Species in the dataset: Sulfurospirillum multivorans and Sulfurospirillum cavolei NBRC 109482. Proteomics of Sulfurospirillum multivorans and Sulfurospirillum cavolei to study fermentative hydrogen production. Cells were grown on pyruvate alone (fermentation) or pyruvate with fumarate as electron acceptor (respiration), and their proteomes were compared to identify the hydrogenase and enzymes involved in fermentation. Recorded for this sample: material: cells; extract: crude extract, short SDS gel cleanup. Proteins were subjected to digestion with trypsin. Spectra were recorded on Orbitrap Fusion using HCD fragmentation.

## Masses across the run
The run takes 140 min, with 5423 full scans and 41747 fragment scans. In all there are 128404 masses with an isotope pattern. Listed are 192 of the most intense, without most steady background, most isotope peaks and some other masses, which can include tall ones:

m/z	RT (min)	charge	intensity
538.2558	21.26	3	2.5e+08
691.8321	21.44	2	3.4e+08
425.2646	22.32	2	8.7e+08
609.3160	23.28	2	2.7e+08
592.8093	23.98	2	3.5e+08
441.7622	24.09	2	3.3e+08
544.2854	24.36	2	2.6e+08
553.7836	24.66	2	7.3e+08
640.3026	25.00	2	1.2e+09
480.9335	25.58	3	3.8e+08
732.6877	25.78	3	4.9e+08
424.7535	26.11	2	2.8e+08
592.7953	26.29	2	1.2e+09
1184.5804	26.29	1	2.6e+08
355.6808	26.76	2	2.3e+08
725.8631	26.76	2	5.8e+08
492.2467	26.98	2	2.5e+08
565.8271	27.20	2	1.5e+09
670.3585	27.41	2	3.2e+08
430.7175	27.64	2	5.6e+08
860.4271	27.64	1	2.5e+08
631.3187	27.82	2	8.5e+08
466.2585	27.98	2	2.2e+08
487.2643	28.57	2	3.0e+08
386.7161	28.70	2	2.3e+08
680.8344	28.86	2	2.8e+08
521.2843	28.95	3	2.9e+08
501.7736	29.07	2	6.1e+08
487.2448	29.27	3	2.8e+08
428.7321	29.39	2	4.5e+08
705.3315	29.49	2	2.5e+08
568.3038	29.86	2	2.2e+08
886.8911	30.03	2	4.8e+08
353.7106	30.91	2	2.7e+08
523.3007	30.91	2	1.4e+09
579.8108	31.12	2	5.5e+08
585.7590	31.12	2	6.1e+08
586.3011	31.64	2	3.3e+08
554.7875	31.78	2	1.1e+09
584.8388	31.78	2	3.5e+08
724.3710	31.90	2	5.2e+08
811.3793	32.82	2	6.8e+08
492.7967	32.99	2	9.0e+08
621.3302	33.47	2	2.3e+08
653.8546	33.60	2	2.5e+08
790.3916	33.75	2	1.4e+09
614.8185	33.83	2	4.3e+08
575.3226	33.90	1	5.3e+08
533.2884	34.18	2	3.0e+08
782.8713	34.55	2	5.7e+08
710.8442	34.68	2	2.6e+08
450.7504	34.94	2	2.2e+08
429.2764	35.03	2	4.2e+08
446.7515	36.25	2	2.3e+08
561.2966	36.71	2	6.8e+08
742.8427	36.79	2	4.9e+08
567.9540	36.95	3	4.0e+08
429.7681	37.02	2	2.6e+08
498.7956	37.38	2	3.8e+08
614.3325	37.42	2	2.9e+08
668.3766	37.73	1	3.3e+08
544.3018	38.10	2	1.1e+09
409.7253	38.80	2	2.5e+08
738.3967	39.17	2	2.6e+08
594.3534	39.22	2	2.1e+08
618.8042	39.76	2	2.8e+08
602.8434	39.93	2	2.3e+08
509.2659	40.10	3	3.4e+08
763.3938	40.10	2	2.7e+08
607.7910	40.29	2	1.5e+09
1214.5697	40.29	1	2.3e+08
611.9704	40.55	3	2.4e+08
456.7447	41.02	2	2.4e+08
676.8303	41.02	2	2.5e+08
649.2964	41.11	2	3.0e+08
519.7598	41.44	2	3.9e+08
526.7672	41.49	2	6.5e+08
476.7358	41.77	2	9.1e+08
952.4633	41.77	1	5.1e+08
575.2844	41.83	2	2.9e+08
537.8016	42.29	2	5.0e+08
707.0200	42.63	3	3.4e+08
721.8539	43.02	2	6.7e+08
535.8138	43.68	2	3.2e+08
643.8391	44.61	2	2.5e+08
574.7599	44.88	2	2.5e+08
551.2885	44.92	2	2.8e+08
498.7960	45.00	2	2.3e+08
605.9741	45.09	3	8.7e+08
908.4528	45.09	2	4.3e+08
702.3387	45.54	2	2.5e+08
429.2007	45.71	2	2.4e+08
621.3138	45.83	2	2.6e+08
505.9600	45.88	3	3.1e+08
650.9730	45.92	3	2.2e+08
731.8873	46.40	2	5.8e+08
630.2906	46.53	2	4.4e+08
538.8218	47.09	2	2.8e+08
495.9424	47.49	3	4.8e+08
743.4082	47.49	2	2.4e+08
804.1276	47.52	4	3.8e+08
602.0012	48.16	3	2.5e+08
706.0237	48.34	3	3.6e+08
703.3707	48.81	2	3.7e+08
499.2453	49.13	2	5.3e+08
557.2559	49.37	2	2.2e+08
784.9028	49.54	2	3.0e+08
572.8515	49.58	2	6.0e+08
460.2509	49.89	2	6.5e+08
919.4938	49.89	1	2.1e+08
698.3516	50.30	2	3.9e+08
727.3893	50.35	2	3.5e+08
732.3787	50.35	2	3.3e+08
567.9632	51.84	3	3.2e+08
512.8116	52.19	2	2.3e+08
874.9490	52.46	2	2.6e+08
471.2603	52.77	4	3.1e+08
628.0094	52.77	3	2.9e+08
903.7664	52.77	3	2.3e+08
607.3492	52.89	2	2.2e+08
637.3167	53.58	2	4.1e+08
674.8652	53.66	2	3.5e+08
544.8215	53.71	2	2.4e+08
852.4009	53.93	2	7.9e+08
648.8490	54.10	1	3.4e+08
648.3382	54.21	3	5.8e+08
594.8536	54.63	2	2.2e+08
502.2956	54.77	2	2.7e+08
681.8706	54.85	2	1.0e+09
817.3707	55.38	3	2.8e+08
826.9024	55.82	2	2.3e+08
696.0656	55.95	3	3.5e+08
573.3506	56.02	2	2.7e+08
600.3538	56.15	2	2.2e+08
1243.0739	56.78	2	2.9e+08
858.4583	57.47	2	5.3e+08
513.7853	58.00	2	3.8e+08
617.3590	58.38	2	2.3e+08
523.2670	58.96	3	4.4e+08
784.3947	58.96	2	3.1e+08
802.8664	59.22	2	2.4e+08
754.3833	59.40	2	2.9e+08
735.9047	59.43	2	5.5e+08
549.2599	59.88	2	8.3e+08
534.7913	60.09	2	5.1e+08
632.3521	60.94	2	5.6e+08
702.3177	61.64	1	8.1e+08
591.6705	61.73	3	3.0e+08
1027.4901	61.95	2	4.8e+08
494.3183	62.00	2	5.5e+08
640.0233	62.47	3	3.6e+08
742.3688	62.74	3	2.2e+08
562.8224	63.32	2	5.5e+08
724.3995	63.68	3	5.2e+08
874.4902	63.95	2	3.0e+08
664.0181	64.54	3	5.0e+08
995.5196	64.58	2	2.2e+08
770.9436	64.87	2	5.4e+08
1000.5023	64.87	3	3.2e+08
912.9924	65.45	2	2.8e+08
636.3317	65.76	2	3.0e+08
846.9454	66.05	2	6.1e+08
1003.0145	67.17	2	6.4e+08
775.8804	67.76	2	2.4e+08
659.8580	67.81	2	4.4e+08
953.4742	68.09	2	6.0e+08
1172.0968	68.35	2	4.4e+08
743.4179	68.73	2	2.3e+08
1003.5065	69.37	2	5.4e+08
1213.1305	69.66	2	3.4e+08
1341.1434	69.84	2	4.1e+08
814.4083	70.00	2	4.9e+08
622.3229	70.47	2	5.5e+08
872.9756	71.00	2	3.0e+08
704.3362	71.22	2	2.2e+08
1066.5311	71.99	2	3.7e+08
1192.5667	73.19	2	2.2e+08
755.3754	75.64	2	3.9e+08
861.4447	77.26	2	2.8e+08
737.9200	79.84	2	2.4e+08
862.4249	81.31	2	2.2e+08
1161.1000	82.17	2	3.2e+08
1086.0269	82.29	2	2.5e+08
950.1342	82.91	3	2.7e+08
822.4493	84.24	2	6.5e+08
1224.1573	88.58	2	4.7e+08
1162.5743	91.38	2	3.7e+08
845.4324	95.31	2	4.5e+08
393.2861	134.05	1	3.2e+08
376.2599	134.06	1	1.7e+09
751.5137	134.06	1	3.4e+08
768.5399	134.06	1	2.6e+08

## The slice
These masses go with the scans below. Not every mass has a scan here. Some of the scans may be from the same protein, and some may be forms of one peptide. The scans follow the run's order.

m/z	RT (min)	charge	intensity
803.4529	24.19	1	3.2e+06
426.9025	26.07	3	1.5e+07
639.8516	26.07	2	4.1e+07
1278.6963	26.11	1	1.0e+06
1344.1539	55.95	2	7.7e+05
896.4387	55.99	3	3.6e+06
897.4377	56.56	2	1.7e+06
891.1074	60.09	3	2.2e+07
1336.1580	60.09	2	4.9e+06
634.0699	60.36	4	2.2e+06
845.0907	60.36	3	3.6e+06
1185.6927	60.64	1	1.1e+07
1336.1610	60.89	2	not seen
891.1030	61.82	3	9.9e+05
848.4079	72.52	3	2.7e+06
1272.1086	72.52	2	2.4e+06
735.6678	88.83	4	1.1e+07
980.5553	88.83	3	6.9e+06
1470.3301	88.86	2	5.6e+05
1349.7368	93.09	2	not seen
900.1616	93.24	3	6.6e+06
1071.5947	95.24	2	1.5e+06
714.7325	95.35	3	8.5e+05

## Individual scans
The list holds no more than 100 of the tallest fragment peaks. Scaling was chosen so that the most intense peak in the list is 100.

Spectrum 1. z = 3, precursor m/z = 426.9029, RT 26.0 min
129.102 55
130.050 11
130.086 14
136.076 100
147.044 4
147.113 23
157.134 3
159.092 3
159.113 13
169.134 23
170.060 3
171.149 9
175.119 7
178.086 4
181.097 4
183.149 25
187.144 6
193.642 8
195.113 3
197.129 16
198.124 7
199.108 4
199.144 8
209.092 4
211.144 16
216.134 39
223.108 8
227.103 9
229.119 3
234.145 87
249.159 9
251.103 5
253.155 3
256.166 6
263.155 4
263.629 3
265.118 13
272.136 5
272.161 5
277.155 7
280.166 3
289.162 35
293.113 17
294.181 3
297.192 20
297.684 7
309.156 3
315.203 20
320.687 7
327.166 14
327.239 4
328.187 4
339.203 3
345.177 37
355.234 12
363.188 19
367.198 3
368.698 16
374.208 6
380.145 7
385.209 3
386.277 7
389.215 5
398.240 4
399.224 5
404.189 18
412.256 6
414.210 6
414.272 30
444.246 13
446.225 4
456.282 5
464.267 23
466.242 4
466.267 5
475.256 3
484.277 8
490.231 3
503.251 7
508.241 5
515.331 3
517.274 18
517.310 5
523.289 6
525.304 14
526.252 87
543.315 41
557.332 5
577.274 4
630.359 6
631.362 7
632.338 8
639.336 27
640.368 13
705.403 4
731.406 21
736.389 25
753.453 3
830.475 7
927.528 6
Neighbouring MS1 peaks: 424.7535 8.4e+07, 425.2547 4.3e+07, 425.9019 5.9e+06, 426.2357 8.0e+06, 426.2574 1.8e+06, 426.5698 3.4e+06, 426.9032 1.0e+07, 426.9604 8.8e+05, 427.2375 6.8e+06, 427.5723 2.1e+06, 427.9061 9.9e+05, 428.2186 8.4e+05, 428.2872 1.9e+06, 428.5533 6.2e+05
Peak identities: 147.113 y1 | 234.145 y2 | 363.188 y3 | 526.252 y4 | 263.629 y4 2+ | 639.336 y5 | 736.389 y6 | 368.698 y6 2+ | 216.134 b2 | 315.203 b3 | 414.272 b4 | 543.315 b5 | 272.161 b5 2+ | 640.368 b6 | 320.687 b6 2+ | 753.453 b7 | 129.102 y1-H2O | 130.086 y1-NH3 | 345.177 y3-H2O | 508.241 y4-H2O | 198.124 b2-H2O | 199.108 b2-NH3 | 297.192 b3-H2O | 525.304 b5-H2O | 263.155 b5-H2O 2+ | 386.277 a4 | 171.149 internal VV-CO | 183.149 internal PL-CO | 199.144 internal VV | 209.092 internal EP-H2O | 211.144 internal PL | 227.103 internal EP | 229.119 internal VE | 249.159 internal LY-CO | 265.118 internal YE-CO | 277.155 internal LY | 293.113 internal YE | 327.239 internal KVV | 328.187 internal VVE | 374.208 internal PLY | 380.145 internal YES | 456.282 internal KVVE | 503.251 internal EPLY | 136.076 Y immonium
Putative peptide: SKVVEPLYESK
Probability: 0.99
From: Formate dehydrogenase, catalytic subunit alpha FdhA (fdhA3, A0AA86AQU3)
Further peaks fit a co-eluting peptide: SKETVTLIDNR, charge 3, m/z 425.90; its peaks: 175.119 y1 | 289.162 y2 | 404.189 y3 | 446.225 b4 | 517.274 y4 | 630.359 y5 | 731.406 y6 | 830.475 y7

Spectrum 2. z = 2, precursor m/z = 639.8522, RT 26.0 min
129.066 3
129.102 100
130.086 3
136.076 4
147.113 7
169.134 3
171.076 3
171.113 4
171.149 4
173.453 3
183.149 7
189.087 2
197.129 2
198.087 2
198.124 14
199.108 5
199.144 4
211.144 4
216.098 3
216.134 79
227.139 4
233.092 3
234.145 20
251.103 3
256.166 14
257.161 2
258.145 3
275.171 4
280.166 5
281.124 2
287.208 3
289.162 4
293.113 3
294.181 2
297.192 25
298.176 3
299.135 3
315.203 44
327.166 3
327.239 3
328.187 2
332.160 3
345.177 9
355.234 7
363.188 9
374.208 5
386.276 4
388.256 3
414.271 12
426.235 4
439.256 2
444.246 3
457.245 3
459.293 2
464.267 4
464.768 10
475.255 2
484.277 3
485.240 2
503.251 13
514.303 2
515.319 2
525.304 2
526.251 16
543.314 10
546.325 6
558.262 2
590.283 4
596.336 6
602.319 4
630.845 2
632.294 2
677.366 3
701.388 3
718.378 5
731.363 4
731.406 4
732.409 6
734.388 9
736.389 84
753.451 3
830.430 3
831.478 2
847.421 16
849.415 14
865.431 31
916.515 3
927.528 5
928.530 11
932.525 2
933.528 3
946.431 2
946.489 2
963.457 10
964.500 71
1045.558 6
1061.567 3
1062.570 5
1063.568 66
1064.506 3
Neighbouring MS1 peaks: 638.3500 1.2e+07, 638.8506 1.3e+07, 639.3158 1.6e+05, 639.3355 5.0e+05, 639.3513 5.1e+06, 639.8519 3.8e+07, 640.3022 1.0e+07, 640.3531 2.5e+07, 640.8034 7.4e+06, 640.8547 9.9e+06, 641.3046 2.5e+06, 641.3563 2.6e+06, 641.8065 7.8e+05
The same neutral mass as scan 1, in a different charge state and at about the same time. Recurring here: scan 1's b4, b5, b7, y1, y2, y3, y4 and y6.
Peak identities: 147.113 y1 | 234.145 y2 | 363.188 y3 | 526.251 y4 | 736.389 y6 | 865.431 y7 | 964.500 y8 | 1063.568 y9 | 596.336 y10 2+ | 216.134 b2 | 315.203 b3 | 414.271 b4 | 543.314 b5 | 753.451 b7 | 916.515 b8 | 1045.558 b9 | 129.102 y1-H2O | 130.086 y1-NH3 | 345.177 y3-H2O | 718.378 y6-H2O | 847.421 y7-H2O | 946.489 y8-H2O | 198.124 b2-H2O | 199.108 b2-NH3 | 297.192 b3-H2O | 298.176 b3-NH3 | 525.304 b5-H2O | 287.208 a3 | 386.276 a4 | 515.319 a5 | 630.845 parent-H2O 2+ | 171.149 internal VV-CO | 183.149 internal PL-CO | 199.144 internal VV | 211.144 internal PL | 293.113 internal YE | 327.239 internal KVV | 328.187 internal VVE | 374.208 internal PLY | 439.256 internal VEPL | 503.251 internal EPLY | 590.283 internal PLYES | 136.076 Y immonium
Putative peptide: SKVVEPLYESK
Probability: 0.99
From: Formate dehydrogenase, catalytic subunit alpha FdhA (fdhA3, A0AA86AQU3)
Further peaks fit a co-eluting peptide: GASTNDGMSALQK, charge 2, m/z 640.30; its peaks: 129.066 b2 | 216.098 b3 | 275.171 y2 | 388.256 y3 | 459.293 y4 | 546.325 y5 | 677.366 y6 | 734.388 y7 | 849.415 y8 | 963.457 y9 | 1064.506 y10

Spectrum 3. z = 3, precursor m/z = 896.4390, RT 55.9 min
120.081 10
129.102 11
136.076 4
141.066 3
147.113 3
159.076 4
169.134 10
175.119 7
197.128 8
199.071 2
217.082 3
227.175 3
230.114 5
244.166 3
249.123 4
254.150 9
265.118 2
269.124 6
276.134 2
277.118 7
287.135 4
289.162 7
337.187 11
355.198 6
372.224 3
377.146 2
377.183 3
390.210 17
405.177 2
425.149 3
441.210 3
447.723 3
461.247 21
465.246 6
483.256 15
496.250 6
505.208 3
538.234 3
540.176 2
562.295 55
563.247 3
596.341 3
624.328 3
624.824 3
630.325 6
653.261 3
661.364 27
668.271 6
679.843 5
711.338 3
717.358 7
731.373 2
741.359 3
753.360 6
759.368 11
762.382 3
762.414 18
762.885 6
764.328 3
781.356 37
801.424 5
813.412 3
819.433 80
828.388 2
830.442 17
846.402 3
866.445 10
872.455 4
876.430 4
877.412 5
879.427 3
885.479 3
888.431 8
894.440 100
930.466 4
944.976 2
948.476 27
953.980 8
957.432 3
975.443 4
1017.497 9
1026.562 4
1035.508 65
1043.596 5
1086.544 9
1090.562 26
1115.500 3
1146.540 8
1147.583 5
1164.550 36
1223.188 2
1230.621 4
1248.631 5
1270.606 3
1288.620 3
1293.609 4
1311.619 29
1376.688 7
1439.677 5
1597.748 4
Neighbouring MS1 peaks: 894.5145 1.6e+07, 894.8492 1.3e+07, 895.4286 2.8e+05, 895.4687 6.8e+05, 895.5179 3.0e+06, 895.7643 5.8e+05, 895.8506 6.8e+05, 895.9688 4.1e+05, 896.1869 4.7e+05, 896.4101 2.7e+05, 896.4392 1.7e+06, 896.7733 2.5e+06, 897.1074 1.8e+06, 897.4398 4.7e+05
Peak identities: 175.119 y1 | 289.162 y2 | 390.210 y3 | 461.247 y4 | 562.295 y5 | 661.364 y6 | 762.414 y7 | 819.433 y8 | 948.476 y9 | 1035.508 y10 | 1164.550 y11 | 1311.619 y12 | 1439.677 y13 | 1597.748 y15 | 953.980 y18 2+ | 505.208 b4 | 668.271 b5 | 781.356 b6 | 894.440 b7 | 447.723 b7 2+ | 496.250 b8 2+ | 1090.562 b9 | 1147.583 b10 | 1248.631 b11 | 624.824 b11 2+ | 1376.688 b12 | 762.382 b13 2+ | 801.424 y8-H2O | 930.466 y9-H2O | 1017.497 y10-H2O | 1146.540 y11-H2O | 1293.609 y12-H2O | 711.338 y13-H2O 2+ | 888.431 y17-H2O 2+ | 944.976 y18-H2O 2+ | 441.210 b4-CH4SO | 717.358 b6-CH4SO | 764.328 b6-NH3 | 830.442 b7-CH4SO | 876.430 b7-H2O | 877.412 b7-NH3 | 1026.562 b9-CH4SO | 1230.621 b11-H2O | 679.843 b12-H2O 2+ | 753.360 a6 | 866.445 a7 | 141.066 internal GT-H2O | 159.076 internal GT | 169.134 internal PV-CO | 197.128 internal PV | 199.071 internal ES-H2O | 217.082 internal ES | 227.175 internal IL | 230.114 internal TQ | 249.123 internal FE-CO | 254.150 internal PVG | 269.124 internal GTQ-H2O | 276.134 internal QF | 277.118 internal FE | 287.135 internal GTQ | 355.198 internal PVGT | 377.183 internal TQF | 405.177 internal QFE | 425.149 internal NM[Oxidation]Y | 483.256 internal PVGTQ | 538.234 internal NM[Oxidation]YI | 540.176 internal DNM[Oxidation]Y | 630.325 internal PVGTQF | 120.081 F immonium | 136.076 Y immonium | 762.885 b13 2+ M+1
Putative peptide: KDNM[Oxidation]YILPVGTQFESEGTVTATNR
Probability: 0.99
From: Formate dehydrogenase, catalytic subunit alpha FdhA (fdhA3, A0AA86AQU3)

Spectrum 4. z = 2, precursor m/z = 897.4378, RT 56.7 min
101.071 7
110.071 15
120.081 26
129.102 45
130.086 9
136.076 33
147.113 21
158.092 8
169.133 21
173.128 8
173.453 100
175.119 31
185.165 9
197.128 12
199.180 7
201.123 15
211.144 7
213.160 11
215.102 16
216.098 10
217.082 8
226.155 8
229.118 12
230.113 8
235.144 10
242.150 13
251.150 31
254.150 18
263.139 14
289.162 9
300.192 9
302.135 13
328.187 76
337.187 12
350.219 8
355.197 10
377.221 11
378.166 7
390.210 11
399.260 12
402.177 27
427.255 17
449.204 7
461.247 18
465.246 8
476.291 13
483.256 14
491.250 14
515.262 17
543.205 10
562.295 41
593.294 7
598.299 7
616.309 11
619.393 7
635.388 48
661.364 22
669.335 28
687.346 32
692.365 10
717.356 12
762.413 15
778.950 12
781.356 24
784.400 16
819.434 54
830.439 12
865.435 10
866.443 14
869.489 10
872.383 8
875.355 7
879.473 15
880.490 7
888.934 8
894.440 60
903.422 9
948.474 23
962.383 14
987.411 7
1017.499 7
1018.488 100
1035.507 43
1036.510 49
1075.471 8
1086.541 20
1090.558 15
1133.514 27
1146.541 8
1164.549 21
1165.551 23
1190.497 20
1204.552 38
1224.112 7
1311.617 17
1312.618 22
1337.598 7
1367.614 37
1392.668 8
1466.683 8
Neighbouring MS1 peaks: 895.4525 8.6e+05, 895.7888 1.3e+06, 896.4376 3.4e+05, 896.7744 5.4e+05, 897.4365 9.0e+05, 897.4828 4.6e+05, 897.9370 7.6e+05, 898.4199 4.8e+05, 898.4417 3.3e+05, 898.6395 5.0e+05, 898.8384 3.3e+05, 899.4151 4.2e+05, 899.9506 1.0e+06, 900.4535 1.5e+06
Compared with scan 3, this peptide measures about 893.43 Da lighter. The peaks in common include that scan's y5, y6, y7, y8, y9, y10, y11 and y12. Moved by the same mass: that scan's b9 to 197.128 (b2 here), b10 to 254.150 (b3 here), b11 to 355.197 (b4 here), b12 to 483.256 (b5 here).
Peak identities: 175.119 y1 | 289.162 y2 | 390.210 y3 | 461.247 y4 | 562.295 y5 | 661.364 y6 | 762.413 y7 | 819.434 y8 | 948.474 y9 | 1035.507 y10 | 1164.549 y11 | 1311.617 y12 | 197.128 b2 | 254.150 b3 | 355.197 b4 | 483.256 b5 | 1133.514 b11 | 158.092 y1-NH3 | 1017.499 y10-H2O | 1018.488 y10-NH3 | 1146.541 y11-H2O | 337.187 b4-H2O | 465.246 b5-H2O | 169.133 a2 | 226.155 a3 | 101.071 Q immonium | 120.081 F immonium | 1036.510 y10 M+1 | 1165.551 y11 M+1 | 1312.618 y12 M+1
Putative peptide: PVGTQFESEGTVTATNR
Probability: 0.99
From: Formate dehydrogenase, catalytic subunit alpha FdhA (fdhA3, A0AA86AQU3)

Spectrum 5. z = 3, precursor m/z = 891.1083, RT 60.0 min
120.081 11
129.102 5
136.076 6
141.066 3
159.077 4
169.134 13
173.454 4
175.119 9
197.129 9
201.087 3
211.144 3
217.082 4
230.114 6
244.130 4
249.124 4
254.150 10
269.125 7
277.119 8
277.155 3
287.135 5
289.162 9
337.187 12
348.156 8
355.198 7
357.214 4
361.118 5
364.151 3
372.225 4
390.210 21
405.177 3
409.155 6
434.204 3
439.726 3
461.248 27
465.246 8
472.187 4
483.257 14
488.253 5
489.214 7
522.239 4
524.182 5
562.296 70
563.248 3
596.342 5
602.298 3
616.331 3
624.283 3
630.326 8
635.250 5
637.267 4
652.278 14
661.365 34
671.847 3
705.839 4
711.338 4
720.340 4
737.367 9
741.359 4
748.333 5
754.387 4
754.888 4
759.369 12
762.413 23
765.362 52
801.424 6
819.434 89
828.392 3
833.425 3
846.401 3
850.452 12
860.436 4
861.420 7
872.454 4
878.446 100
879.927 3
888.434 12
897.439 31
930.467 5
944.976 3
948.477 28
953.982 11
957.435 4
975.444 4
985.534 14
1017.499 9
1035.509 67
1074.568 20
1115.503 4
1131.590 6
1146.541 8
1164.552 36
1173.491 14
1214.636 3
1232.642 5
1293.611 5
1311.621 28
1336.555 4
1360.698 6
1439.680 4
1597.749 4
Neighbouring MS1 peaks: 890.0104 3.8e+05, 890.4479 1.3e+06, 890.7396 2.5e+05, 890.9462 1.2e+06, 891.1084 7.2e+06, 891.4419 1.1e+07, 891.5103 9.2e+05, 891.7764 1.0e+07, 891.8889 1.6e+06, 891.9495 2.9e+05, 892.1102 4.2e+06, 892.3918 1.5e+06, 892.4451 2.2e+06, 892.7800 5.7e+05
Against scan 3, this peptide measures about 15.99 Da lighter. The peaks in common include that scan's y8, y9, y10, y11, y12, y13, y15 and y18 2+. Moved by the same mass, divided by the ion's charge: scan 3's b4 to 489.214, b5 to 652.278, b6 to 765.362, b7 to 878.446, b7 2+ to 439.726.
Peak identities: 175.119 y1 | 289.162 y2 | 390.210 y3 | 461.248 y4 | 562.296 y5 | 661.365 y6 | 762.413 y7 | 819.434 y8 | 948.477 y9 | 1035.509 y10 | 1164.552 y11 | 1311.621 y12 | 1439.680 y13 | 720.340 y13 2+ | 1597.749 y15 | 897.439 y17 2+ | 953.982 y18 2+ | 244.130 b2 | 489.214 b4 | 652.278 b5 | 765.362 b6 | 878.446 b7 | 439.726 b7 2+ | 488.253 b8 2+ | 1074.568 b9 | 1131.590 b10 | 1232.642 b11 | 1360.698 b12 | 754.387 b13 2+ | 801.424 y8-H2O | 930.467 y9-H2O | 1017.499 y10-H2O | 1146.541 y11-H2O | 1293.611 y12-H2O | 711.338 y13-H2O 2+ | 888.434 y17-H2O 2+ | 944.976 y18-H2O 2+ | 472.187 b4-NH3 | 635.250 b5-NH3 | 748.333 b6-NH3 | 860.436 b7-H2O | 861.420 b7-NH3 | 1214.636 b11-H2O | 671.847 b12-H2O 2+ | 624.283 a5 | 737.367 a6 | 850.452 a7 | 141.066 internal GT-H2O | 159.077 internal GT | 169.134 internal PV-CO | 197.129 internal PV | 211.144 internal LP | 217.082 internal ES | 230.114 internal TQ | 249.124 internal FE-CO | 254.150 internal PVG | 269.125 internal GTQ-H2O | 277.119 internal FE | 277.155 internal YI | 287.135 internal GTQ | 355.198 internal PVGT | 361.118 internal DNM | 364.151 internal FES | 405.177 internal QFE | 409.155 internal NMY | 434.204 internal GTQF | 483.257 internal PVGTQ | 522.239 internal NMYI | 524.182 internal DNMY | 630.326 internal PVGTQF | 120.081 F immonium | 136.076 Y immonium | 754.888 b13 2+ M+1
Putative peptide: KDNMYILPVGTQFESEGTVTATNR
Probability: 0.99
From: Formate dehydrogenase, catalytic subunit alpha FdhA (fdhA3, A0AA86AQU3)

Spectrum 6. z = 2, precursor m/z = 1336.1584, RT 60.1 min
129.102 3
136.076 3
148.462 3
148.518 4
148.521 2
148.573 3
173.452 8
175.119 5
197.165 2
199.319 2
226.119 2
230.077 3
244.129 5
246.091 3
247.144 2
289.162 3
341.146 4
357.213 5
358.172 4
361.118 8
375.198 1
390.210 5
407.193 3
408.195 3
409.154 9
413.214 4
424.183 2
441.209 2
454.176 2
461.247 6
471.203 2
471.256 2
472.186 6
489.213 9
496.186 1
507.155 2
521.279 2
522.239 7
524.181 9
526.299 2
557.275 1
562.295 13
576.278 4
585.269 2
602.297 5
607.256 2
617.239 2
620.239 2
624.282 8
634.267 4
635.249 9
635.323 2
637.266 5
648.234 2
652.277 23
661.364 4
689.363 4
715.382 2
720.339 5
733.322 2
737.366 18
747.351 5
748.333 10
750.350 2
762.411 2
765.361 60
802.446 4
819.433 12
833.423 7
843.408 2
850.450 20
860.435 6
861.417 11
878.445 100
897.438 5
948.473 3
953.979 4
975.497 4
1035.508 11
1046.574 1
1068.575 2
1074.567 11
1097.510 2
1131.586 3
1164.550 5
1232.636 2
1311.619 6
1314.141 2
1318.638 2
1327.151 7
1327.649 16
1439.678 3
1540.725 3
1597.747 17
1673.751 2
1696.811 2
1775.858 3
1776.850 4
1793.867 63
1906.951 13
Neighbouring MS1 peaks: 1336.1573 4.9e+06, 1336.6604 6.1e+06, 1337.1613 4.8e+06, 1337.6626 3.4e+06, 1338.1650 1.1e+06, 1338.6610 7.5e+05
The same neutral mass as scan 5, at another charge and at about the same time. Shared peaks include scan 5's y10, y11, y12, y13, y13 2+, y15, y17 2+ and y18 2+.
Peak identities: 175.119 y1 | 289.162 y2 | 390.210 y3 | 461.247 y4 | 562.295 y5 | 661.364 y6 | 762.411 y7 | 819.433 y8 | 948.473 y9 | 1035.508 y10 | 1164.550 y11 | 1311.619 y12 | 1439.678 y13 | 720.339 y13 2+ | 1540.725 y14 | 1597.747 y15 | 1696.811 y16 | 1793.867 y17 | 897.438 y17 2+ | 1906.951 y18 | 953.979 y18 2+ | 244.129 b2 | 358.172 b3 | 489.213 b4 | 652.277 b5 | 765.361 b6 | 878.445 b7 | 975.497 b8 | 1074.567 b9 | 1131.586 b10 | 1232.636 b11 | 1775.858 y17-H2O | 1776.850 y17-NH3 | 226.119 b2-H2O | 341.146 b3-NH3 | 471.203 b4-H2O | 472.186 b4-NH3 | 634.267 b5-H2O | 635.249 b5-NH3 | 747.351 b6-H2O | 748.333 b6-NH3 | 860.435 b7-H2O | 861.417 b7-NH3 | 624.282 a5 | 737.366 a6 | 850.450 a7 | 1046.574 a9 | 1327.151 parent-H2O 2+ | 1327.649 parent-NH3 2+ | 230.077 internal DN | 246.091 internal NM | 361.118 internal DNM | 408.195 internal MYI | 409.154 internal NMY | 521.279 internal MYIL | 522.239 internal NMYI | 524.181 internal DNMY | 136.076 Y immonium
Putative peptide: KDNMYILPVGTQFESEGTVTATNR
Probability: 0.99
From: Formate dehydrogenase, catalytic subunit alpha FdhA (fdhA3, A0AA86AQU3)

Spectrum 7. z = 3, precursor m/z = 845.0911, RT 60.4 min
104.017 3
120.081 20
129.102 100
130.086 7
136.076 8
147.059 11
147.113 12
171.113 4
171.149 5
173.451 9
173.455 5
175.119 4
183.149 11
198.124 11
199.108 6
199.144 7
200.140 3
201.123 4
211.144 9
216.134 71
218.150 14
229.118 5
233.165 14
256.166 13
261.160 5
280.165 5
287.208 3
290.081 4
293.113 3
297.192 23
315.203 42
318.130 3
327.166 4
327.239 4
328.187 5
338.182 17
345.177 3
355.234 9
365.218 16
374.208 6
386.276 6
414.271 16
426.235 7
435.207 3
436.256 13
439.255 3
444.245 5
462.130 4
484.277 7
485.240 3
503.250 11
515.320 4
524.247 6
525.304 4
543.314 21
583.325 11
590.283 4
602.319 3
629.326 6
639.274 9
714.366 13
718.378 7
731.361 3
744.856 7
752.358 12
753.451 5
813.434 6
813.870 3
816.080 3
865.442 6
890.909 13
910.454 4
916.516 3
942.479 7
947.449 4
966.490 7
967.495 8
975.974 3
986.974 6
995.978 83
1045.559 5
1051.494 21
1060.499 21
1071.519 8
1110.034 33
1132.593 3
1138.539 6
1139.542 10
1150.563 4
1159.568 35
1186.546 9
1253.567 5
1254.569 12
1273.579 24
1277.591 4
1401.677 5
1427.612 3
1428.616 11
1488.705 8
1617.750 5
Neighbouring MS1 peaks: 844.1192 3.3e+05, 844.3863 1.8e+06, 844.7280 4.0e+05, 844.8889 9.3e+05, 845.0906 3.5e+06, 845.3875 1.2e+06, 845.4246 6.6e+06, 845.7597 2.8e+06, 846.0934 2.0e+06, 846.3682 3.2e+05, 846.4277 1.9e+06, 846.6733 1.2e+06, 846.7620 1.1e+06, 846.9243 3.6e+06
Against scan 2, the neutral mass is about 1254.56 Da heavier. The peaks in common include that scan's b2, b3, b4, b5, b7, b8, b9 and y1. Moved by the same mass: scan 2's y2 to 1488.705 (y13 here), y3 to 1617.750 (y14 here).
Peak identities: 147.113 y1 | 218.150 y2 | 365.218 y3 | 436.256 y4 | 583.325 y5 | 714.366 y6 | 813.434 y7 | 942.479 y8 | 1071.519 y9 | 1186.546 y10 | 1273.579 y11 | 1401.677 y12 | 1488.705 y13 | 744.856 y13 2+ | 1617.750 y14 | 890.909 y15 2+ | 947.449 y16 2+ | 995.978 y17 2+ | 1060.499 y18 2+ | 1110.034 y19 2+ | 1159.568 y20 2+ | 816.080 y21 3+ | 216.134 b2 | 315.203 b3 | 414.271 b4 | 543.314 b5 | 753.451 b7 | 916.516 b8 | 1045.559 b9 | 1132.593 b10 | 910.454 b16 2+ | 975.974 b17 2+ | 129.102 y1-H2O | 130.086 y1-NH3 | 200.140 y2-H2O | 201.123 y2-NH3 | 986.974 y17-H2O 2+ | 1051.494 y18-H2O 2+ | 1150.563 y20-H2O 2+ | 198.124 b2-H2O | 199.108 b2-NH3 | 297.192 b3-H2O | 525.304 b5-H2O | 287.208 a3 | 386.276 a4 | 515.320 a5 | 171.149 internal VV-CO | 183.149 internal PL-CO | 199.144 internal VV | 211.144 internal PL | 229.118 internal VE | 293.113 internal YE | 327.166 internal ESK-H2O | 327.239 internal KVV | 328.187 internal VVE | 345.177 internal ESK | 374.208 internal PLY | 439.255 internal VEPL | 503.250 internal EPLY | 590.283 internal PLYES | 718.378 internal PLYESK | 120.081 F immonium | 136.076 Y immonium
Putative peptide: SKVVEPLYESKSDEEVMFAFAK
Probability: 0.99
From: Formate dehydrogenase, catalytic subunit alpha FdhA (fdhA3, A0AA86AQU3)

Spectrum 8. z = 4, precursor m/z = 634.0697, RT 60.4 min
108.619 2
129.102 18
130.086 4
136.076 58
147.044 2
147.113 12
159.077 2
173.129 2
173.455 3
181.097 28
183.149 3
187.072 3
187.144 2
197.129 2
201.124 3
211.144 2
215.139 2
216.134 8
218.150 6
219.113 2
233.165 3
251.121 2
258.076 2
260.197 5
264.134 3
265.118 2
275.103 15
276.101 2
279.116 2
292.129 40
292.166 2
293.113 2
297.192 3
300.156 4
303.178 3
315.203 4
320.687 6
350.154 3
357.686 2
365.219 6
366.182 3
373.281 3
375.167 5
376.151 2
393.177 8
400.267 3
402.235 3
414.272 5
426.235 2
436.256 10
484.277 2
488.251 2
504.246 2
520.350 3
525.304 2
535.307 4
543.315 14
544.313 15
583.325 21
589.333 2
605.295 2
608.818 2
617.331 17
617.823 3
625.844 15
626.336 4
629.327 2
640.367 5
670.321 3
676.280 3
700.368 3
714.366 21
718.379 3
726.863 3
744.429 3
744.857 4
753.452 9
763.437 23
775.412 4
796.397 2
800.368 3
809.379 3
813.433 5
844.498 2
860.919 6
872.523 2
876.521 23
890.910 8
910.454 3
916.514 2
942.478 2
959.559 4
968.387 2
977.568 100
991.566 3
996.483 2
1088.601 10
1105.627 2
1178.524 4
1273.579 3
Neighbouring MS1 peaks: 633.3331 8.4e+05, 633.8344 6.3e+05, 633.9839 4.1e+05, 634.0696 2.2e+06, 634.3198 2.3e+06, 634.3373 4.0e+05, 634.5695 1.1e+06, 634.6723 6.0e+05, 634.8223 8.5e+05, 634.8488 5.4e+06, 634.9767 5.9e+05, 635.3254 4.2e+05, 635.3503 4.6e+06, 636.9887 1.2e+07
Same neutral mass as scan 7, at another charge and at about the same time. The peaks in common include that scan's y4, y5, y6, y7, y8, y11, y13 2+ and y15 2+.
Peak identities: 147.113 y1 | 218.150 y2 | 365.219 y3 | 436.256 y4 | 583.325 y5 | 292.166 y5 2+ | 714.366 y6 | 357.686 y6 2+ | 813.433 y7 | 942.478 y8 | 1273.579 y11 | 744.857 y13 2+ | 809.379 y14 2+ | 890.910 y15 2+ | 216.134 b2 | 315.203 b3 | 414.272 b4 | 543.315 b5 | 640.367 b6 | 320.687 b6 2+ | 753.452 b7 | 916.514 b8 | 488.251 b13 3+ | 796.397 b14 2+ | 860.919 b15 2+ | 910.454 b16 2+ | 129.102 y1-H2O | 130.086 y1-NH3 | 201.124 y2-NH3 | 800.368 y14-H2O 2+ | 297.192 b3-H2O | 525.304 b5-H2O | 350.154 internal MFA | 366.182 internal FAF | 718.379 internal PLYESK | 136.076 Y immonium
Putative peptide: SKVVEPLYESKSDEEVMFAFAK
Probability: 0.99
From: Formate dehydrogenase, catalytic subunit alpha FdhA (fdhA3, A0AA86AQU3)
Further peaks fit a co-eluting peptide: YQTIENFLIK, charge 2, m/z 634.85; its peaks: 260.197 y2 | 292.129 b2 | 373.281 y3 | 393.177 b3 | 520.350 y4 | 763.437 y6 | 876.521 y7 | 977.568 y8 | 1105.627 y9

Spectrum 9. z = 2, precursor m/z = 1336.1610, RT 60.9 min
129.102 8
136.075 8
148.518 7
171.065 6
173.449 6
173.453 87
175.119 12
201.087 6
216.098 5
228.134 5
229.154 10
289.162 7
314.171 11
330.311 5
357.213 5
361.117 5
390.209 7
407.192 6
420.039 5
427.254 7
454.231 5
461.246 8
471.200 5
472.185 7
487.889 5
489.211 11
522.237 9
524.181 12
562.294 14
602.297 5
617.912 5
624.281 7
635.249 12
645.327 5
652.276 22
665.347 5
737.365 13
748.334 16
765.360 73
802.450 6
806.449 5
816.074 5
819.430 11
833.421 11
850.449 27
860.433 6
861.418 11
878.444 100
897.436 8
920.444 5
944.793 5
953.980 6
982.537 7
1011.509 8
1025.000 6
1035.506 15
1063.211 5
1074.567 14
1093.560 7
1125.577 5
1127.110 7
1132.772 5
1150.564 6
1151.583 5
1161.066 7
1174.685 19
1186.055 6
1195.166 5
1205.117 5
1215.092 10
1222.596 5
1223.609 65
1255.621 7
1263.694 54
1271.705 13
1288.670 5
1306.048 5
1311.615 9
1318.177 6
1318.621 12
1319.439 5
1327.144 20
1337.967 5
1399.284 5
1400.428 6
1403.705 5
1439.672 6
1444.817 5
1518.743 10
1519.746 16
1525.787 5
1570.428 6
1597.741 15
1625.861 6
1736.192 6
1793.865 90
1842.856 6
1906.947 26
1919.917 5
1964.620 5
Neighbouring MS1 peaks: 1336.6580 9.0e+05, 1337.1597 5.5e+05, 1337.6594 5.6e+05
The same neutral mass as scan 5, in a different charge state. Recurring here: scan 5's y5, y8, y10, y12, y13, y15, y17 2+ and y18 2+.
Peak identities: 175.119 y1 | 289.162 y2 | 390.209 y3 | 461.246 y4 | 562.294 y5 | 819.430 y8 | 1035.506 y10 | 1311.615 y12 | 1439.672 y13 | 1597.741 y15 | 1793.865 y17 | 897.436 y17 2+ | 1906.947 y18 | 953.980 y18 2+ | 489.211 b4 | 652.276 b5 | 765.360 b6 | 878.444 b7 | 1074.567 b9 | 471.200 b4-H2O | 472.185 b4-NH3 | 635.249 b5-NH3 | 748.334 b6-NH3 | 860.433 b7-H2O | 861.418 b7-NH3 | 624.281 a5 | 737.365 a6 | 850.449 a7 | 1327.144 parent-H2O 2+ | 216.098 internal TN | 361.117 internal DNM | 522.237 internal NMYI | 524.181 internal DNMY | 136.075 Y immonium
Putative peptide: KDNMYILPVGTQFESEGTVTATNR
Probability: 0.99
From: Formate dehydrogenase, catalytic subunit alpha FdhA (fdhA3, A0AA86AQU3)

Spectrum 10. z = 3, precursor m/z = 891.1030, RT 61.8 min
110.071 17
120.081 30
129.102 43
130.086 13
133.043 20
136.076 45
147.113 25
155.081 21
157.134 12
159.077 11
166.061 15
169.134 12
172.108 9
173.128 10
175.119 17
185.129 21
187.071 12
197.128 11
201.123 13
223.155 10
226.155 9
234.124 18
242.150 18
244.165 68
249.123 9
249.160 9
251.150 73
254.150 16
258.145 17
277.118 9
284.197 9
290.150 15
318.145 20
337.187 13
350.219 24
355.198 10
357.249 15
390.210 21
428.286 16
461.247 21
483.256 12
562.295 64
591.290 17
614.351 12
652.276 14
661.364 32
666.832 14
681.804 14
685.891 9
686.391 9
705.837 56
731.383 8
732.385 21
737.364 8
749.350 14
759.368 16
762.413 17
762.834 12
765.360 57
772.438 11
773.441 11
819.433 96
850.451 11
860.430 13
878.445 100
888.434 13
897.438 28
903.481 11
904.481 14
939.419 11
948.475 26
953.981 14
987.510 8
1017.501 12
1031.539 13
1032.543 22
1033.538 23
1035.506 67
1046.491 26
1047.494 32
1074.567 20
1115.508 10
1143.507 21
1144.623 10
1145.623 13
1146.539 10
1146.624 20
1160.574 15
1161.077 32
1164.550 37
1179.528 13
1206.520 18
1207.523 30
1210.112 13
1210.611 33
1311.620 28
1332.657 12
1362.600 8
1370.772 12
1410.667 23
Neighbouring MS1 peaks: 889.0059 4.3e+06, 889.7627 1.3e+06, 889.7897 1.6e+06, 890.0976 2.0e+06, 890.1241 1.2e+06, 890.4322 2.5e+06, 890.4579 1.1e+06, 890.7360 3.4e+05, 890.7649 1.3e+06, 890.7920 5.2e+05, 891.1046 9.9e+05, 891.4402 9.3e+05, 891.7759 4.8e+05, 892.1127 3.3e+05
The same neutral mass as scan 6, in a different charge state, but 2 min later. Shared peaks include scan 6's y7, y8, y9, y10, y11, y12, y17 2+ and y18 2+.
Peak identities: 175.119 y1 | 390.210 y3 | 461.247 y4 | 562.295 y5 | 661.364 y6 | 762.413 y7 | 819.433 y8 | 948.475 y9 | 1035.506 y10 | 1164.550 y11 | 1311.620 y12 | 897.438 y17 2+ | 953.981 y18 2+ | 652.276 b5 | 765.360 b6 | 878.445 b7 | 1074.567 b9 | 1017.501 y10-H2O | 1146.539 y11-H2O | 888.434 y17-H2O 2+ | 860.430 b7-H2O | 737.364 a6 | 850.451 a7 | 254.150 internal PVG | 258.145 internal VGT | 355.198 internal PVGT | 483.256 internal PVGTQ | 120.081 F immonium | 136.076 Y immonium
Putative peptide: KDNMYILPVGTQFESEGTVTATNR
Probability: 0.99
From: Formate dehydrogenase, catalytic subunit alpha FdhA (fdhA3, A0AA86AQU3)

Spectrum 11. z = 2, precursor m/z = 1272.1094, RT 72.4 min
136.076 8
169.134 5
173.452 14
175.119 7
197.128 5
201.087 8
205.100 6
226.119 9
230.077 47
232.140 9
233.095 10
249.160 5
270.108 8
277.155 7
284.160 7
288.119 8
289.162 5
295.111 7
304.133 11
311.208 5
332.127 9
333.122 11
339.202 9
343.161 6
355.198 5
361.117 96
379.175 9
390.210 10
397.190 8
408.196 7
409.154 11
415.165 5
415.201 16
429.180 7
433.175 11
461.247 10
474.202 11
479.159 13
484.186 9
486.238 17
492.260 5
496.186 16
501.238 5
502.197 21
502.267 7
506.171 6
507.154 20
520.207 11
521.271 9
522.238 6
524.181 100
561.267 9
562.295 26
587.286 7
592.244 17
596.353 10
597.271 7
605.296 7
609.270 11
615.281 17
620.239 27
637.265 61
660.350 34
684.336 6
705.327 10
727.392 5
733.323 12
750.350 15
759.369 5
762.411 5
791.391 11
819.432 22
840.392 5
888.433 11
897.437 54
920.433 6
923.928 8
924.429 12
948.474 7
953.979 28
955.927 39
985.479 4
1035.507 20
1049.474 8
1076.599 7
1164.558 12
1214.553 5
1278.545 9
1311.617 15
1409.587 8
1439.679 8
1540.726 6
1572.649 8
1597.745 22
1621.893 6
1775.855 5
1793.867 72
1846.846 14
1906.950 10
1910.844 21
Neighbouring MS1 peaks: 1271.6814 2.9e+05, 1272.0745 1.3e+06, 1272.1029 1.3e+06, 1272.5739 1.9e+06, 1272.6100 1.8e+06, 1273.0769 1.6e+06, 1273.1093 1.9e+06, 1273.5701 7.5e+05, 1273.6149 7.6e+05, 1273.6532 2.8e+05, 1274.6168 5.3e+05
Relative to scan 10, this peptide measures about 128.08 Da lighter. Recurring here: scan 10's y7, y8, y9, y10, y11, y12, y17 2+ and y18 2+. Shifted by that mass: that scan's b5 to 524.181 (b4 here), b6 to 637.265 (b5 here), b7 to 750.350 (b6 here).
Peak identities: 175.119 y1 | 289.162 y2 | 390.210 y3 | 461.247 y4 | 562.295 y5 | 762.411 y7 | 819.432 y8 | 948.474 y9 | 1035.507 y10 | 1164.558 y11 | 1311.617 y12 | 1439.679 y13 | 1540.726 y14 | 1597.745 y15 | 1793.867 y17 | 897.437 y17 2+ | 1906.950 y18 | 953.979 y18 2+ | 230.077 b2 | 361.117 b3 | 524.181 b4 | 637.265 b5 | 750.350 b6 | 840.392 y16-NH3 2+ | 1775.855 y17-H2O | 888.433 y17-H2O 2+ | 506.171 b4-H2O | 507.154 b4-NH3 | 620.239 b5-NH3 | 733.323 b6-NH3 | 985.479 b9-H2O | 333.122 a3 | 496.186 a4 | 609.270 a5 | 169.134 internal PV-CO | 197.128 internal PV | 249.160 internal YI-CO | 270.108 internal EGT-H2O | 277.155 internal YI | 288.119 internal EGT | 295.111 internal MY | 355.198 internal PVGT | 408.196 internal MYI | 409.154 internal NMY | 522.238 internal NMYI | 136.076 Y immonium
Putative peptide: DNMYILPVGTQFESEGTVTATNR
Probability: 0.99
From: Formate dehydrogenase, catalytic subunit alpha FdhA (fdhA3, A0AA86AQU3)

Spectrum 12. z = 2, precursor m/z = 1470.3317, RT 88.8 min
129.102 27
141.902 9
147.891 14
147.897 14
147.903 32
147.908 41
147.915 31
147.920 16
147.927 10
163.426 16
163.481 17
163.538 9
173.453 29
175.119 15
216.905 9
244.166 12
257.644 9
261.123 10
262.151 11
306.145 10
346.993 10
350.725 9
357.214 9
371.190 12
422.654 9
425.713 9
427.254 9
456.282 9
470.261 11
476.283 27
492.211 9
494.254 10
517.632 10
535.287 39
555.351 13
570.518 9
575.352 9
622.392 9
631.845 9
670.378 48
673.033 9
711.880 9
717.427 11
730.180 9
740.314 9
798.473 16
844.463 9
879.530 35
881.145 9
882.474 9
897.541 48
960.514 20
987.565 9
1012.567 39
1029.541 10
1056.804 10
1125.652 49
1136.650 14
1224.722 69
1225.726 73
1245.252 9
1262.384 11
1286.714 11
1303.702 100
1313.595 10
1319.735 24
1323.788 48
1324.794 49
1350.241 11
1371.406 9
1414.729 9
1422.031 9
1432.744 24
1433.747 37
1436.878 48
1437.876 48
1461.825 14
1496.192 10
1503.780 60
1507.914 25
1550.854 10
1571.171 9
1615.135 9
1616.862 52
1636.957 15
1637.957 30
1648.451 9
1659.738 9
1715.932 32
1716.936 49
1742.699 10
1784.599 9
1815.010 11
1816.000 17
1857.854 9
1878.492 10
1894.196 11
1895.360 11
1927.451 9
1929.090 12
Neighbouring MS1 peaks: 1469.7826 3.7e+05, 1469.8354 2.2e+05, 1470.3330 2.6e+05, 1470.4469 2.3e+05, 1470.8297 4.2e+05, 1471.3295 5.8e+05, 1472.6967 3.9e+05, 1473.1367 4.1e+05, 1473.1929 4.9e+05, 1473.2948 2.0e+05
Peak identities: 175.119 y1 | 262.151 y2 | 476.283 y4 | 575.352 y5 | 717.427 y7 | 960.514 y9 | 1303.702 y12 | 1432.744 y13 | 1503.780 y14 | 1616.862 y15 | 1715.932 y16 | 1815.010 y17 | 555.351 b5 | 670.378 b6 | 798.473 b7 | 897.541 b8 | 1012.567 b9 | 1125.652 b10 | 1224.722 b11 | 1323.788 b12 | 1436.878 b13 | 1507.914 b14 | 1636.957 b15 | 1414.729 y13-H2O | 879.530 b8-H2O | 1461.825 parent-NH3 2+ | 357.214 internal LDK | 371.190 internal EAAV | 427.254 internal VDLV | 456.282 internal LDKV | 1225.726 b11 M+1 | 1324.794 b12 M+1 | 1433.747 y13 M+1 | 1437.876 b13 M+1 | 1716.936 y16 M+1 | 1816.000 y17 M+1
Putative peptide: IKEALDKVDLVVIAEPFVNEAAVLTSR
Probability: 0.99
From: Formate dehydrogenase, catalytic subunit alpha FdhA (fdhA3, A0AA86AQU3)

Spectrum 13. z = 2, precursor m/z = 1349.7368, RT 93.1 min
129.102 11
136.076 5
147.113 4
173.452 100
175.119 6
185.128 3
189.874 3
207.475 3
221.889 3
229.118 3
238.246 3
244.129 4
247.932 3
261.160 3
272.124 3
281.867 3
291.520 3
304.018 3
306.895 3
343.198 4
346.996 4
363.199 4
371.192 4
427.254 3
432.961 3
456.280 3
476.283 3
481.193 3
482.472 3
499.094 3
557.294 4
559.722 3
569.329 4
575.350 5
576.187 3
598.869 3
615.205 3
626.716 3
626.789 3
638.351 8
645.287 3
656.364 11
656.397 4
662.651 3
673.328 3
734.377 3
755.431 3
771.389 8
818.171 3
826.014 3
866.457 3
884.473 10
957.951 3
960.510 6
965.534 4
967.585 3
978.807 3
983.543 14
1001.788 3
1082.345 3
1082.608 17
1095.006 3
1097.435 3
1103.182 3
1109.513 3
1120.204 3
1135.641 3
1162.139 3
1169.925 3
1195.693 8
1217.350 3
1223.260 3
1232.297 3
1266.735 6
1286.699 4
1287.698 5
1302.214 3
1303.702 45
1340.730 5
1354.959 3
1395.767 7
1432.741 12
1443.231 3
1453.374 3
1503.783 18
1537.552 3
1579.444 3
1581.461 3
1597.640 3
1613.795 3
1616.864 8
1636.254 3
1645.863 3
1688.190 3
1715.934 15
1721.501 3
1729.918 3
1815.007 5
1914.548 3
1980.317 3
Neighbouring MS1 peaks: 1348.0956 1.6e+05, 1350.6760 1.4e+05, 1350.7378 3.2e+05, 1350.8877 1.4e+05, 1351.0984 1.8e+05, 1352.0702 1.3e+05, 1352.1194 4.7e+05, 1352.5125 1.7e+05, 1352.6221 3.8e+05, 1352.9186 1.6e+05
Relative to scan 12, this peptide measures about 241.19 Da lighter. Recurring here: that scan's y5, y9, y12, y13, y14, y15, y16 and y17. Shifted by that mass: scan 12's b7 to 557.294 (b5 here), b8 to 656.364 (b6 here), b9 to 771.389 (b7 here), b10 to 884.473 (b8 here), b11 to 983.543 (b9 here).
Peak identities: 175.119 y1 | 363.199 y3 | 476.283 y4 | 575.350 y5 | 960.510 y9 | 1303.702 y12 | 1432.741 y13 | 1503.783 y14 | 1616.864 y15 | 1715.934 y16 | 1815.007 y17 | 1135.641 y21 2+ | 557.294 b5 | 656.364 b6 | 771.389 b7 | 884.473 b8 | 983.543 b9 | 1082.608 b10 | 1195.693 b11 | 1266.735 b12 | 1395.767 b13 | 638.351 b6-H2O | 866.457 b8-H2O | 965.534 b9-H2O | 1340.730 parent-H2O 2+ | 185.128 internal AL | 229.118 internal LD | 244.129 internal DK | 272.124 internal EAA | 343.198 internal DKV | 371.192 internal EAAV | 427.254 internal VDLV | 456.280 internal LDKV
Putative peptide: EALDKVDLVVIAEPFVNEAAVLTSR
Probability: 0.99
From: Formate dehydrogenase, catalytic subunit alpha FdhA (fdhA3, A0AA86AQU3)

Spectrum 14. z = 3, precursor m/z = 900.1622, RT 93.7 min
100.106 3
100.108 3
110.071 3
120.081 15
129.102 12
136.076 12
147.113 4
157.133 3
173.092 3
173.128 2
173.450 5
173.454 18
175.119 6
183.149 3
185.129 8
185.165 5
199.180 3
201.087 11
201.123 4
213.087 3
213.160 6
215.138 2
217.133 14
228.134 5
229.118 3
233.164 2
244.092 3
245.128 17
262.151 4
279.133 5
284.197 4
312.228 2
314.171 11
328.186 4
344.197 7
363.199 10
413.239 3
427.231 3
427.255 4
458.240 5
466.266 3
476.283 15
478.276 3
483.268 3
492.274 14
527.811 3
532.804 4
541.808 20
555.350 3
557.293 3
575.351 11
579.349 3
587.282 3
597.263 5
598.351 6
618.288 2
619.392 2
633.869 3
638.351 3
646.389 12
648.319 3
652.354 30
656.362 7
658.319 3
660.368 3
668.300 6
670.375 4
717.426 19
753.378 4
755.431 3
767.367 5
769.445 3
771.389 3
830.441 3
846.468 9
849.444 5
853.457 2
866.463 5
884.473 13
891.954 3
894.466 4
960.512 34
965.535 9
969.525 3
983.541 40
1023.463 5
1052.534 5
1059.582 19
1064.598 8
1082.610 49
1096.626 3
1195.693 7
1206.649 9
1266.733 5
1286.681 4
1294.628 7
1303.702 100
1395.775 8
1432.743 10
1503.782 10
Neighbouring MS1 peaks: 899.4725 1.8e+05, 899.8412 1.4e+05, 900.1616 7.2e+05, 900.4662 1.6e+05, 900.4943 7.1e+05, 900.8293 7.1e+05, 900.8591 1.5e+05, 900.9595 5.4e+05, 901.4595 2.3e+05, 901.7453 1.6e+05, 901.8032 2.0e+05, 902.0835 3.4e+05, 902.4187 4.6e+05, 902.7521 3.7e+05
The same neutral mass as scan 13, in a different charge state. The peaks in common include scan 13's y1, y3, y4, y5, y9, y12, y13 and y14.
Peak identities: 175.119 y1 | 262.151 y2 | 363.199 y3 | 476.283 y4 | 575.351 y5 | 646.389 y6 | 717.426 y7 | 846.468 y8 | 960.512 y9 | 1059.582 y10 | 1206.649 y11 | 1303.702 y12 | 652.354 y12 2+ | 1432.743 y13 | 1503.782 y14 | 201.087 b2 | 314.171 b3 | 557.293 b5 | 656.362 b6 | 771.389 b7 | 884.473 b8 | 983.541 b9 | 492.274 b9 2+ | 1082.610 b10 | 541.808 b10 2+ | 1195.693 b11 | 598.351 b11 2+ | 1266.733 b12 | 633.869 b12 2+ | 1395.775 b13 | 1286.681 y12-NH3 | 638.351 b6-H2O | 753.378 b7-H2O | 866.463 b8-H2O | 965.535 b9-H2O | 483.268 b9-H2O 2+ | 1064.598 b10-H2O | 532.804 b10-H2O 2+ | 173.092 a2 | 157.133 internal AL-CO | 185.129 internal AL | 185.165 internal LV-CO | 201.123 internal LD-CO | 213.160 internal LV | 215.138 internal LT | 217.133 internal PF-CO | 229.118 internal LD | 244.092 internal NE | 245.128 internal PF | 284.197 internal VIA | 312.228 internal LVV | 328.186 internal VDL | 344.197 internal PFV | 413.239 internal VIAE | 427.255 internal VDLV | 458.240 internal PFVN | 587.282 internal PFVNE | 658.319 internal PFVNEA | 120.081 F immonium
Putative peptide: EALDKVDLVVIAEPFVNEAAVLTSR
Probability: 0.99
From: Formate dehydrogenase, catalytic subunit alpha FdhA (fdhA3, A0AA86AQU3)

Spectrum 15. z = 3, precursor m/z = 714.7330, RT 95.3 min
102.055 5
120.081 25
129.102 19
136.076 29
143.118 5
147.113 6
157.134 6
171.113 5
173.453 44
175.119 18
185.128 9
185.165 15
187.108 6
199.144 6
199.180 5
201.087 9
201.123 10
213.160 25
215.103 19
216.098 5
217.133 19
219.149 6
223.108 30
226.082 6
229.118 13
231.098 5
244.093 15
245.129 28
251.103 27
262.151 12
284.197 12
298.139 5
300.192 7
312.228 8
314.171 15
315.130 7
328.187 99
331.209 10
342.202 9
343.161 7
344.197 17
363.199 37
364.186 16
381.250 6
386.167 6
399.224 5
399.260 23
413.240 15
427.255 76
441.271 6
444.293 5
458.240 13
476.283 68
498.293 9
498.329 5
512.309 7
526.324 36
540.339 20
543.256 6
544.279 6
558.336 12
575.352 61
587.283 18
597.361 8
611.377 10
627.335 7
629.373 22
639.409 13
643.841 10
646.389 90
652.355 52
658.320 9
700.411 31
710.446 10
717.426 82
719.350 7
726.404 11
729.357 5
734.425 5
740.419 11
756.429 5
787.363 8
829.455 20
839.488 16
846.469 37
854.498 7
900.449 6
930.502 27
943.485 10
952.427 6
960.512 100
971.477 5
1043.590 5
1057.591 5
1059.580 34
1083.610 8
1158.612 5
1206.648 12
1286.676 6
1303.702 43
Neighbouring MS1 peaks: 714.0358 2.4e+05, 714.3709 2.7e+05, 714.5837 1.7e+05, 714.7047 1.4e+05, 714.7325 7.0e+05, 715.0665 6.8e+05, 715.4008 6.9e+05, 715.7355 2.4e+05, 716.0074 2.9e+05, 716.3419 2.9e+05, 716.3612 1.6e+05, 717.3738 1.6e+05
Against scan 13, this peptide measures about 556.28 Da lighter. Recurring here: scan 13's y1, y3, y4, y5, y9 and y12. Shifted by that mass: that scan's b7 to 215.103 (b2 here), b8 to 328.187 (b3 here), b9 to 427.255 (b4 here), b10 to 526.324 (b5 here), b11 to 639.409 (b6 here).
Peak identities: 175.119 y1 | 262.151 y2 | 363.199 y3 | 476.283 y4 | 575.352 y5 | 646.389 y6 | 717.426 y7 | 846.469 y8 | 960.512 y9 | 1059.580 y10 | 1206.648 y11 | 1303.702 y12 | 652.355 y12 2+ | 215.103 b2 | 328.187 b3 | 427.255 b4 | 526.324 b5 | 639.409 b6 | 710.446 b7 | 839.488 b8 | 1083.610 b10 | 943.485 y9-NH3 | 1286.676 y12-NH3 | 643.841 y12-NH3 2+ | 187.108 a2 | 300.192 a3 | 399.260 a4 | 498.329 a5 | 143.118 internal AV-CO | 157.134 internal IA-CO | 171.113 internal AV | 185.128 internal IA | 185.165 internal LV-CO | 199.144 internal VV | 201.087 internal AE | 201.123 internal DL-CO | 213.160 internal LV | 216.098 internal NE-CO | 217.133 internal PF-CO | 226.082 internal NE-H2O | 229.118 internal DL | 244.093 internal NE | 245.129 internal PF | 284.197 internal VIA | 298.139 internal AEP | 312.228 internal LVV | 314.171 internal IAE | 315.130 internal NEA | 343.161 internal VNE | 344.197 internal PFV | 386.167 internal NEAA | 413.240 internal VIAE | 458.240 internal PFVN | 587.283 internal PFVNE | 658.320 internal PFVNEA | 102.055 E immonium | 120.081 F immonium
Putative peptide: VDLVVIAEPFVNEAAVLTSR
Probability: 0.99
From: Formate dehydrogenase, catalytic subunit alpha FdhA (fdhA3, A0AA86AQU3)
Further peaks fit a co-eluting peptide: SYLIDLNYDITEAANIGVR, charge 3, m/z 714.04; its peaks: 251.103 b2 | 331.209 y3 | 364.186 b3 | 444.293 y4 | 558.336 y5 | 629.373 y6 | 700.411 y7 | 829.455 y8 | 930.502 y9 | 1043.590 y10 | 1158.612 y11

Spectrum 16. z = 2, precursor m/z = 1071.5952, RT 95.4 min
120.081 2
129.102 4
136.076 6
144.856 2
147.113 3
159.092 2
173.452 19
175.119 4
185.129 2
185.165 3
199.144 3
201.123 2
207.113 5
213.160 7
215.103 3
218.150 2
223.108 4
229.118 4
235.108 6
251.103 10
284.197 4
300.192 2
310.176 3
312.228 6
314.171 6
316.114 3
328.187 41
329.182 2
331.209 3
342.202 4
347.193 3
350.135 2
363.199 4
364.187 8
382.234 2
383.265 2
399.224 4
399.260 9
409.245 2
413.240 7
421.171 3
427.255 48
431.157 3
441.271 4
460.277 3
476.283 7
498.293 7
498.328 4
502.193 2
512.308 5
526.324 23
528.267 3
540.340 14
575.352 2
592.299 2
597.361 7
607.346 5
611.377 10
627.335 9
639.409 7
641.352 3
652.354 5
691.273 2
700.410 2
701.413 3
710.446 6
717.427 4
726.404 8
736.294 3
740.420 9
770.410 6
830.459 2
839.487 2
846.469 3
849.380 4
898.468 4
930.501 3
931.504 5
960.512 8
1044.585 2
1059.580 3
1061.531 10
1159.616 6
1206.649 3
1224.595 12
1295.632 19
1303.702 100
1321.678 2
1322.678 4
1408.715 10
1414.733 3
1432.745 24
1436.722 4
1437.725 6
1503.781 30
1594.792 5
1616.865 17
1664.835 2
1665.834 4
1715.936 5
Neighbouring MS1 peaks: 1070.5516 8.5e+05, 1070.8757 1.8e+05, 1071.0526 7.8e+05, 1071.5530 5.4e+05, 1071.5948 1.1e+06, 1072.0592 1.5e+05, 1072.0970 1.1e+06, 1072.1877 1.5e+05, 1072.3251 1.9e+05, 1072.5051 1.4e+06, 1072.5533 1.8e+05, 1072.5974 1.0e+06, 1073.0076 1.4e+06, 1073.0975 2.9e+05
The same neutral mass as scan 15, at another charge and at about the same time. The peaks in common include that scan's y5, y7, y8, y9, y10, y11, y12 and y12 2+.
Peak identities: 175.119 y1 | 363.199 y3 | 476.283 y4 | 575.352 y5 | 717.427 y7 | 846.469 y8 | 960.512 y9 | 1059.580 y10 | 1206.649 y11 | 1303.702 y12 | 652.354 y12 2+ | 1432.745 y13 | 1503.781 y14 | 1616.865 y15 | 1715.936 y16 | 215.103 b2 | 328.187 b3 | 427.255 b4 | 526.324 b5 | 639.409 b6 | 710.446 b7 | 839.487 b8 | 1414.733 y13-H2O | 310.176 b3-H2O | 409.245 b4-H2O | 300.192 a3 | 399.260 a4 | 498.328 a5 | 185.129 internal IA | 185.165 internal LV-CO | 199.144 internal VV | 201.123 internal DL-CO | 213.160 internal LV | 229.118 internal DL | 284.197 internal VIA | 312.228 internal LVV | 314.171 internal IAE | 383.265 internal VVIA | 413.240 internal VIAE | 120.081 F immonium
Putative peptide: VDLVVIAEPFVNEAAVLTSR
Probability: 0.99
From: Formate dehydrogenase, catalytic subunit alpha FdhA (fdhA3, A0AA86AQU3)
Further peaks fit a co-eluting peptide: AYADEWLAYYQYFIEAK, charge 2, m/z 1072.51; its peaks: 147.113 y1 | 218.150 y2 | 235.108 b2 | 347.193 y3 | 421.171 b4 | 460.277 y4 | 607.346 y5 | 736.294 b6 | 770.410 y6 | 849.380 b7 | 898.468 y7 | 1061.531 y8 | 1224.595 y9 | 1295.632 y10 | 1408.715 y11 | 1594.792 y12

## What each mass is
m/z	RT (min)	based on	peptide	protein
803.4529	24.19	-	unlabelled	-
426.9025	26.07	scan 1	SKVVEPLYESK	fdhA3
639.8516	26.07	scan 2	SKVVEPLYESK	fdhA3
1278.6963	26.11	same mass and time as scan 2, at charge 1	SKVVEPLYESK	fdhA3
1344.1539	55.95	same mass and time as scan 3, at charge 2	KDNM[Oxidation]YILPVGTQFESEGTVTATNR	fdhA3
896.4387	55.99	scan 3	KDNM[Oxidation]YILPVGTQFESEGTVTATNR	fdhA3
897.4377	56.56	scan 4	PVGTQFESEGTVTATNR	fdhA3
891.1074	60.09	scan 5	KDNMYILPVGTQFESEGTVTATNR	fdhA3
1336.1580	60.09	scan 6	KDNMYILPVGTQFESEGTVTATNR	fdhA3
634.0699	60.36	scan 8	SKVVEPLYESKSDEEVMFAFAK	fdhA3
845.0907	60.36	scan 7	SKVVEPLYESKSDEEVMFAFAK	fdhA3
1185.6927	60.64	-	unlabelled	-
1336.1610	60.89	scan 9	KDNMYILPVGTQFESEGTVTATNR	fdhA3
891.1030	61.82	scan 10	KDNMYILPVGTQFESEGTVTATNR	fdhA3
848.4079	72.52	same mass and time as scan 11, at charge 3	DNMYILPVGTQFESEGTVTATNR	fdhA3
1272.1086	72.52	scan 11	DNMYILPVGTQFESEGTVTATNR	fdhA3
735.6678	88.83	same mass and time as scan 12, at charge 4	IKEALDKVDLVVIAEPFVNEAAVLTSR	fdhA3
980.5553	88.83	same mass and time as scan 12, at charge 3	IKEALDKVDLVVIAEPFVNEAAVLTSR	fdhA3
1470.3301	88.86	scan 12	IKEALDKVDLVVIAEPFVNEAAVLTSR	fdhA3
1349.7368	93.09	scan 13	EALDKVDLVVIAEPFVNEAAVLTSR	fdhA3
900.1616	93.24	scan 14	EALDKVDLVVIAEPFVNEAAVLTSR	fdhA3
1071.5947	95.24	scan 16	VDLVVIAEPFVNEAAVLTSR	fdhA3
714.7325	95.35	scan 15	VDLVVIAEPFVNEAAVLTSR	fdhA3

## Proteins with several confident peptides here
- Scans 1, 2, 3, 4, 5, 6, 7, 8, 9, 10, 11, 12, 13, 14, 15 and 16: 8 peptides of Formate dehydrogenase, catalytic subunit alpha FdhA (fdhA3, A0AA86AQU3). These scans cover residues 479-529 and 535-556 of its 945 residues.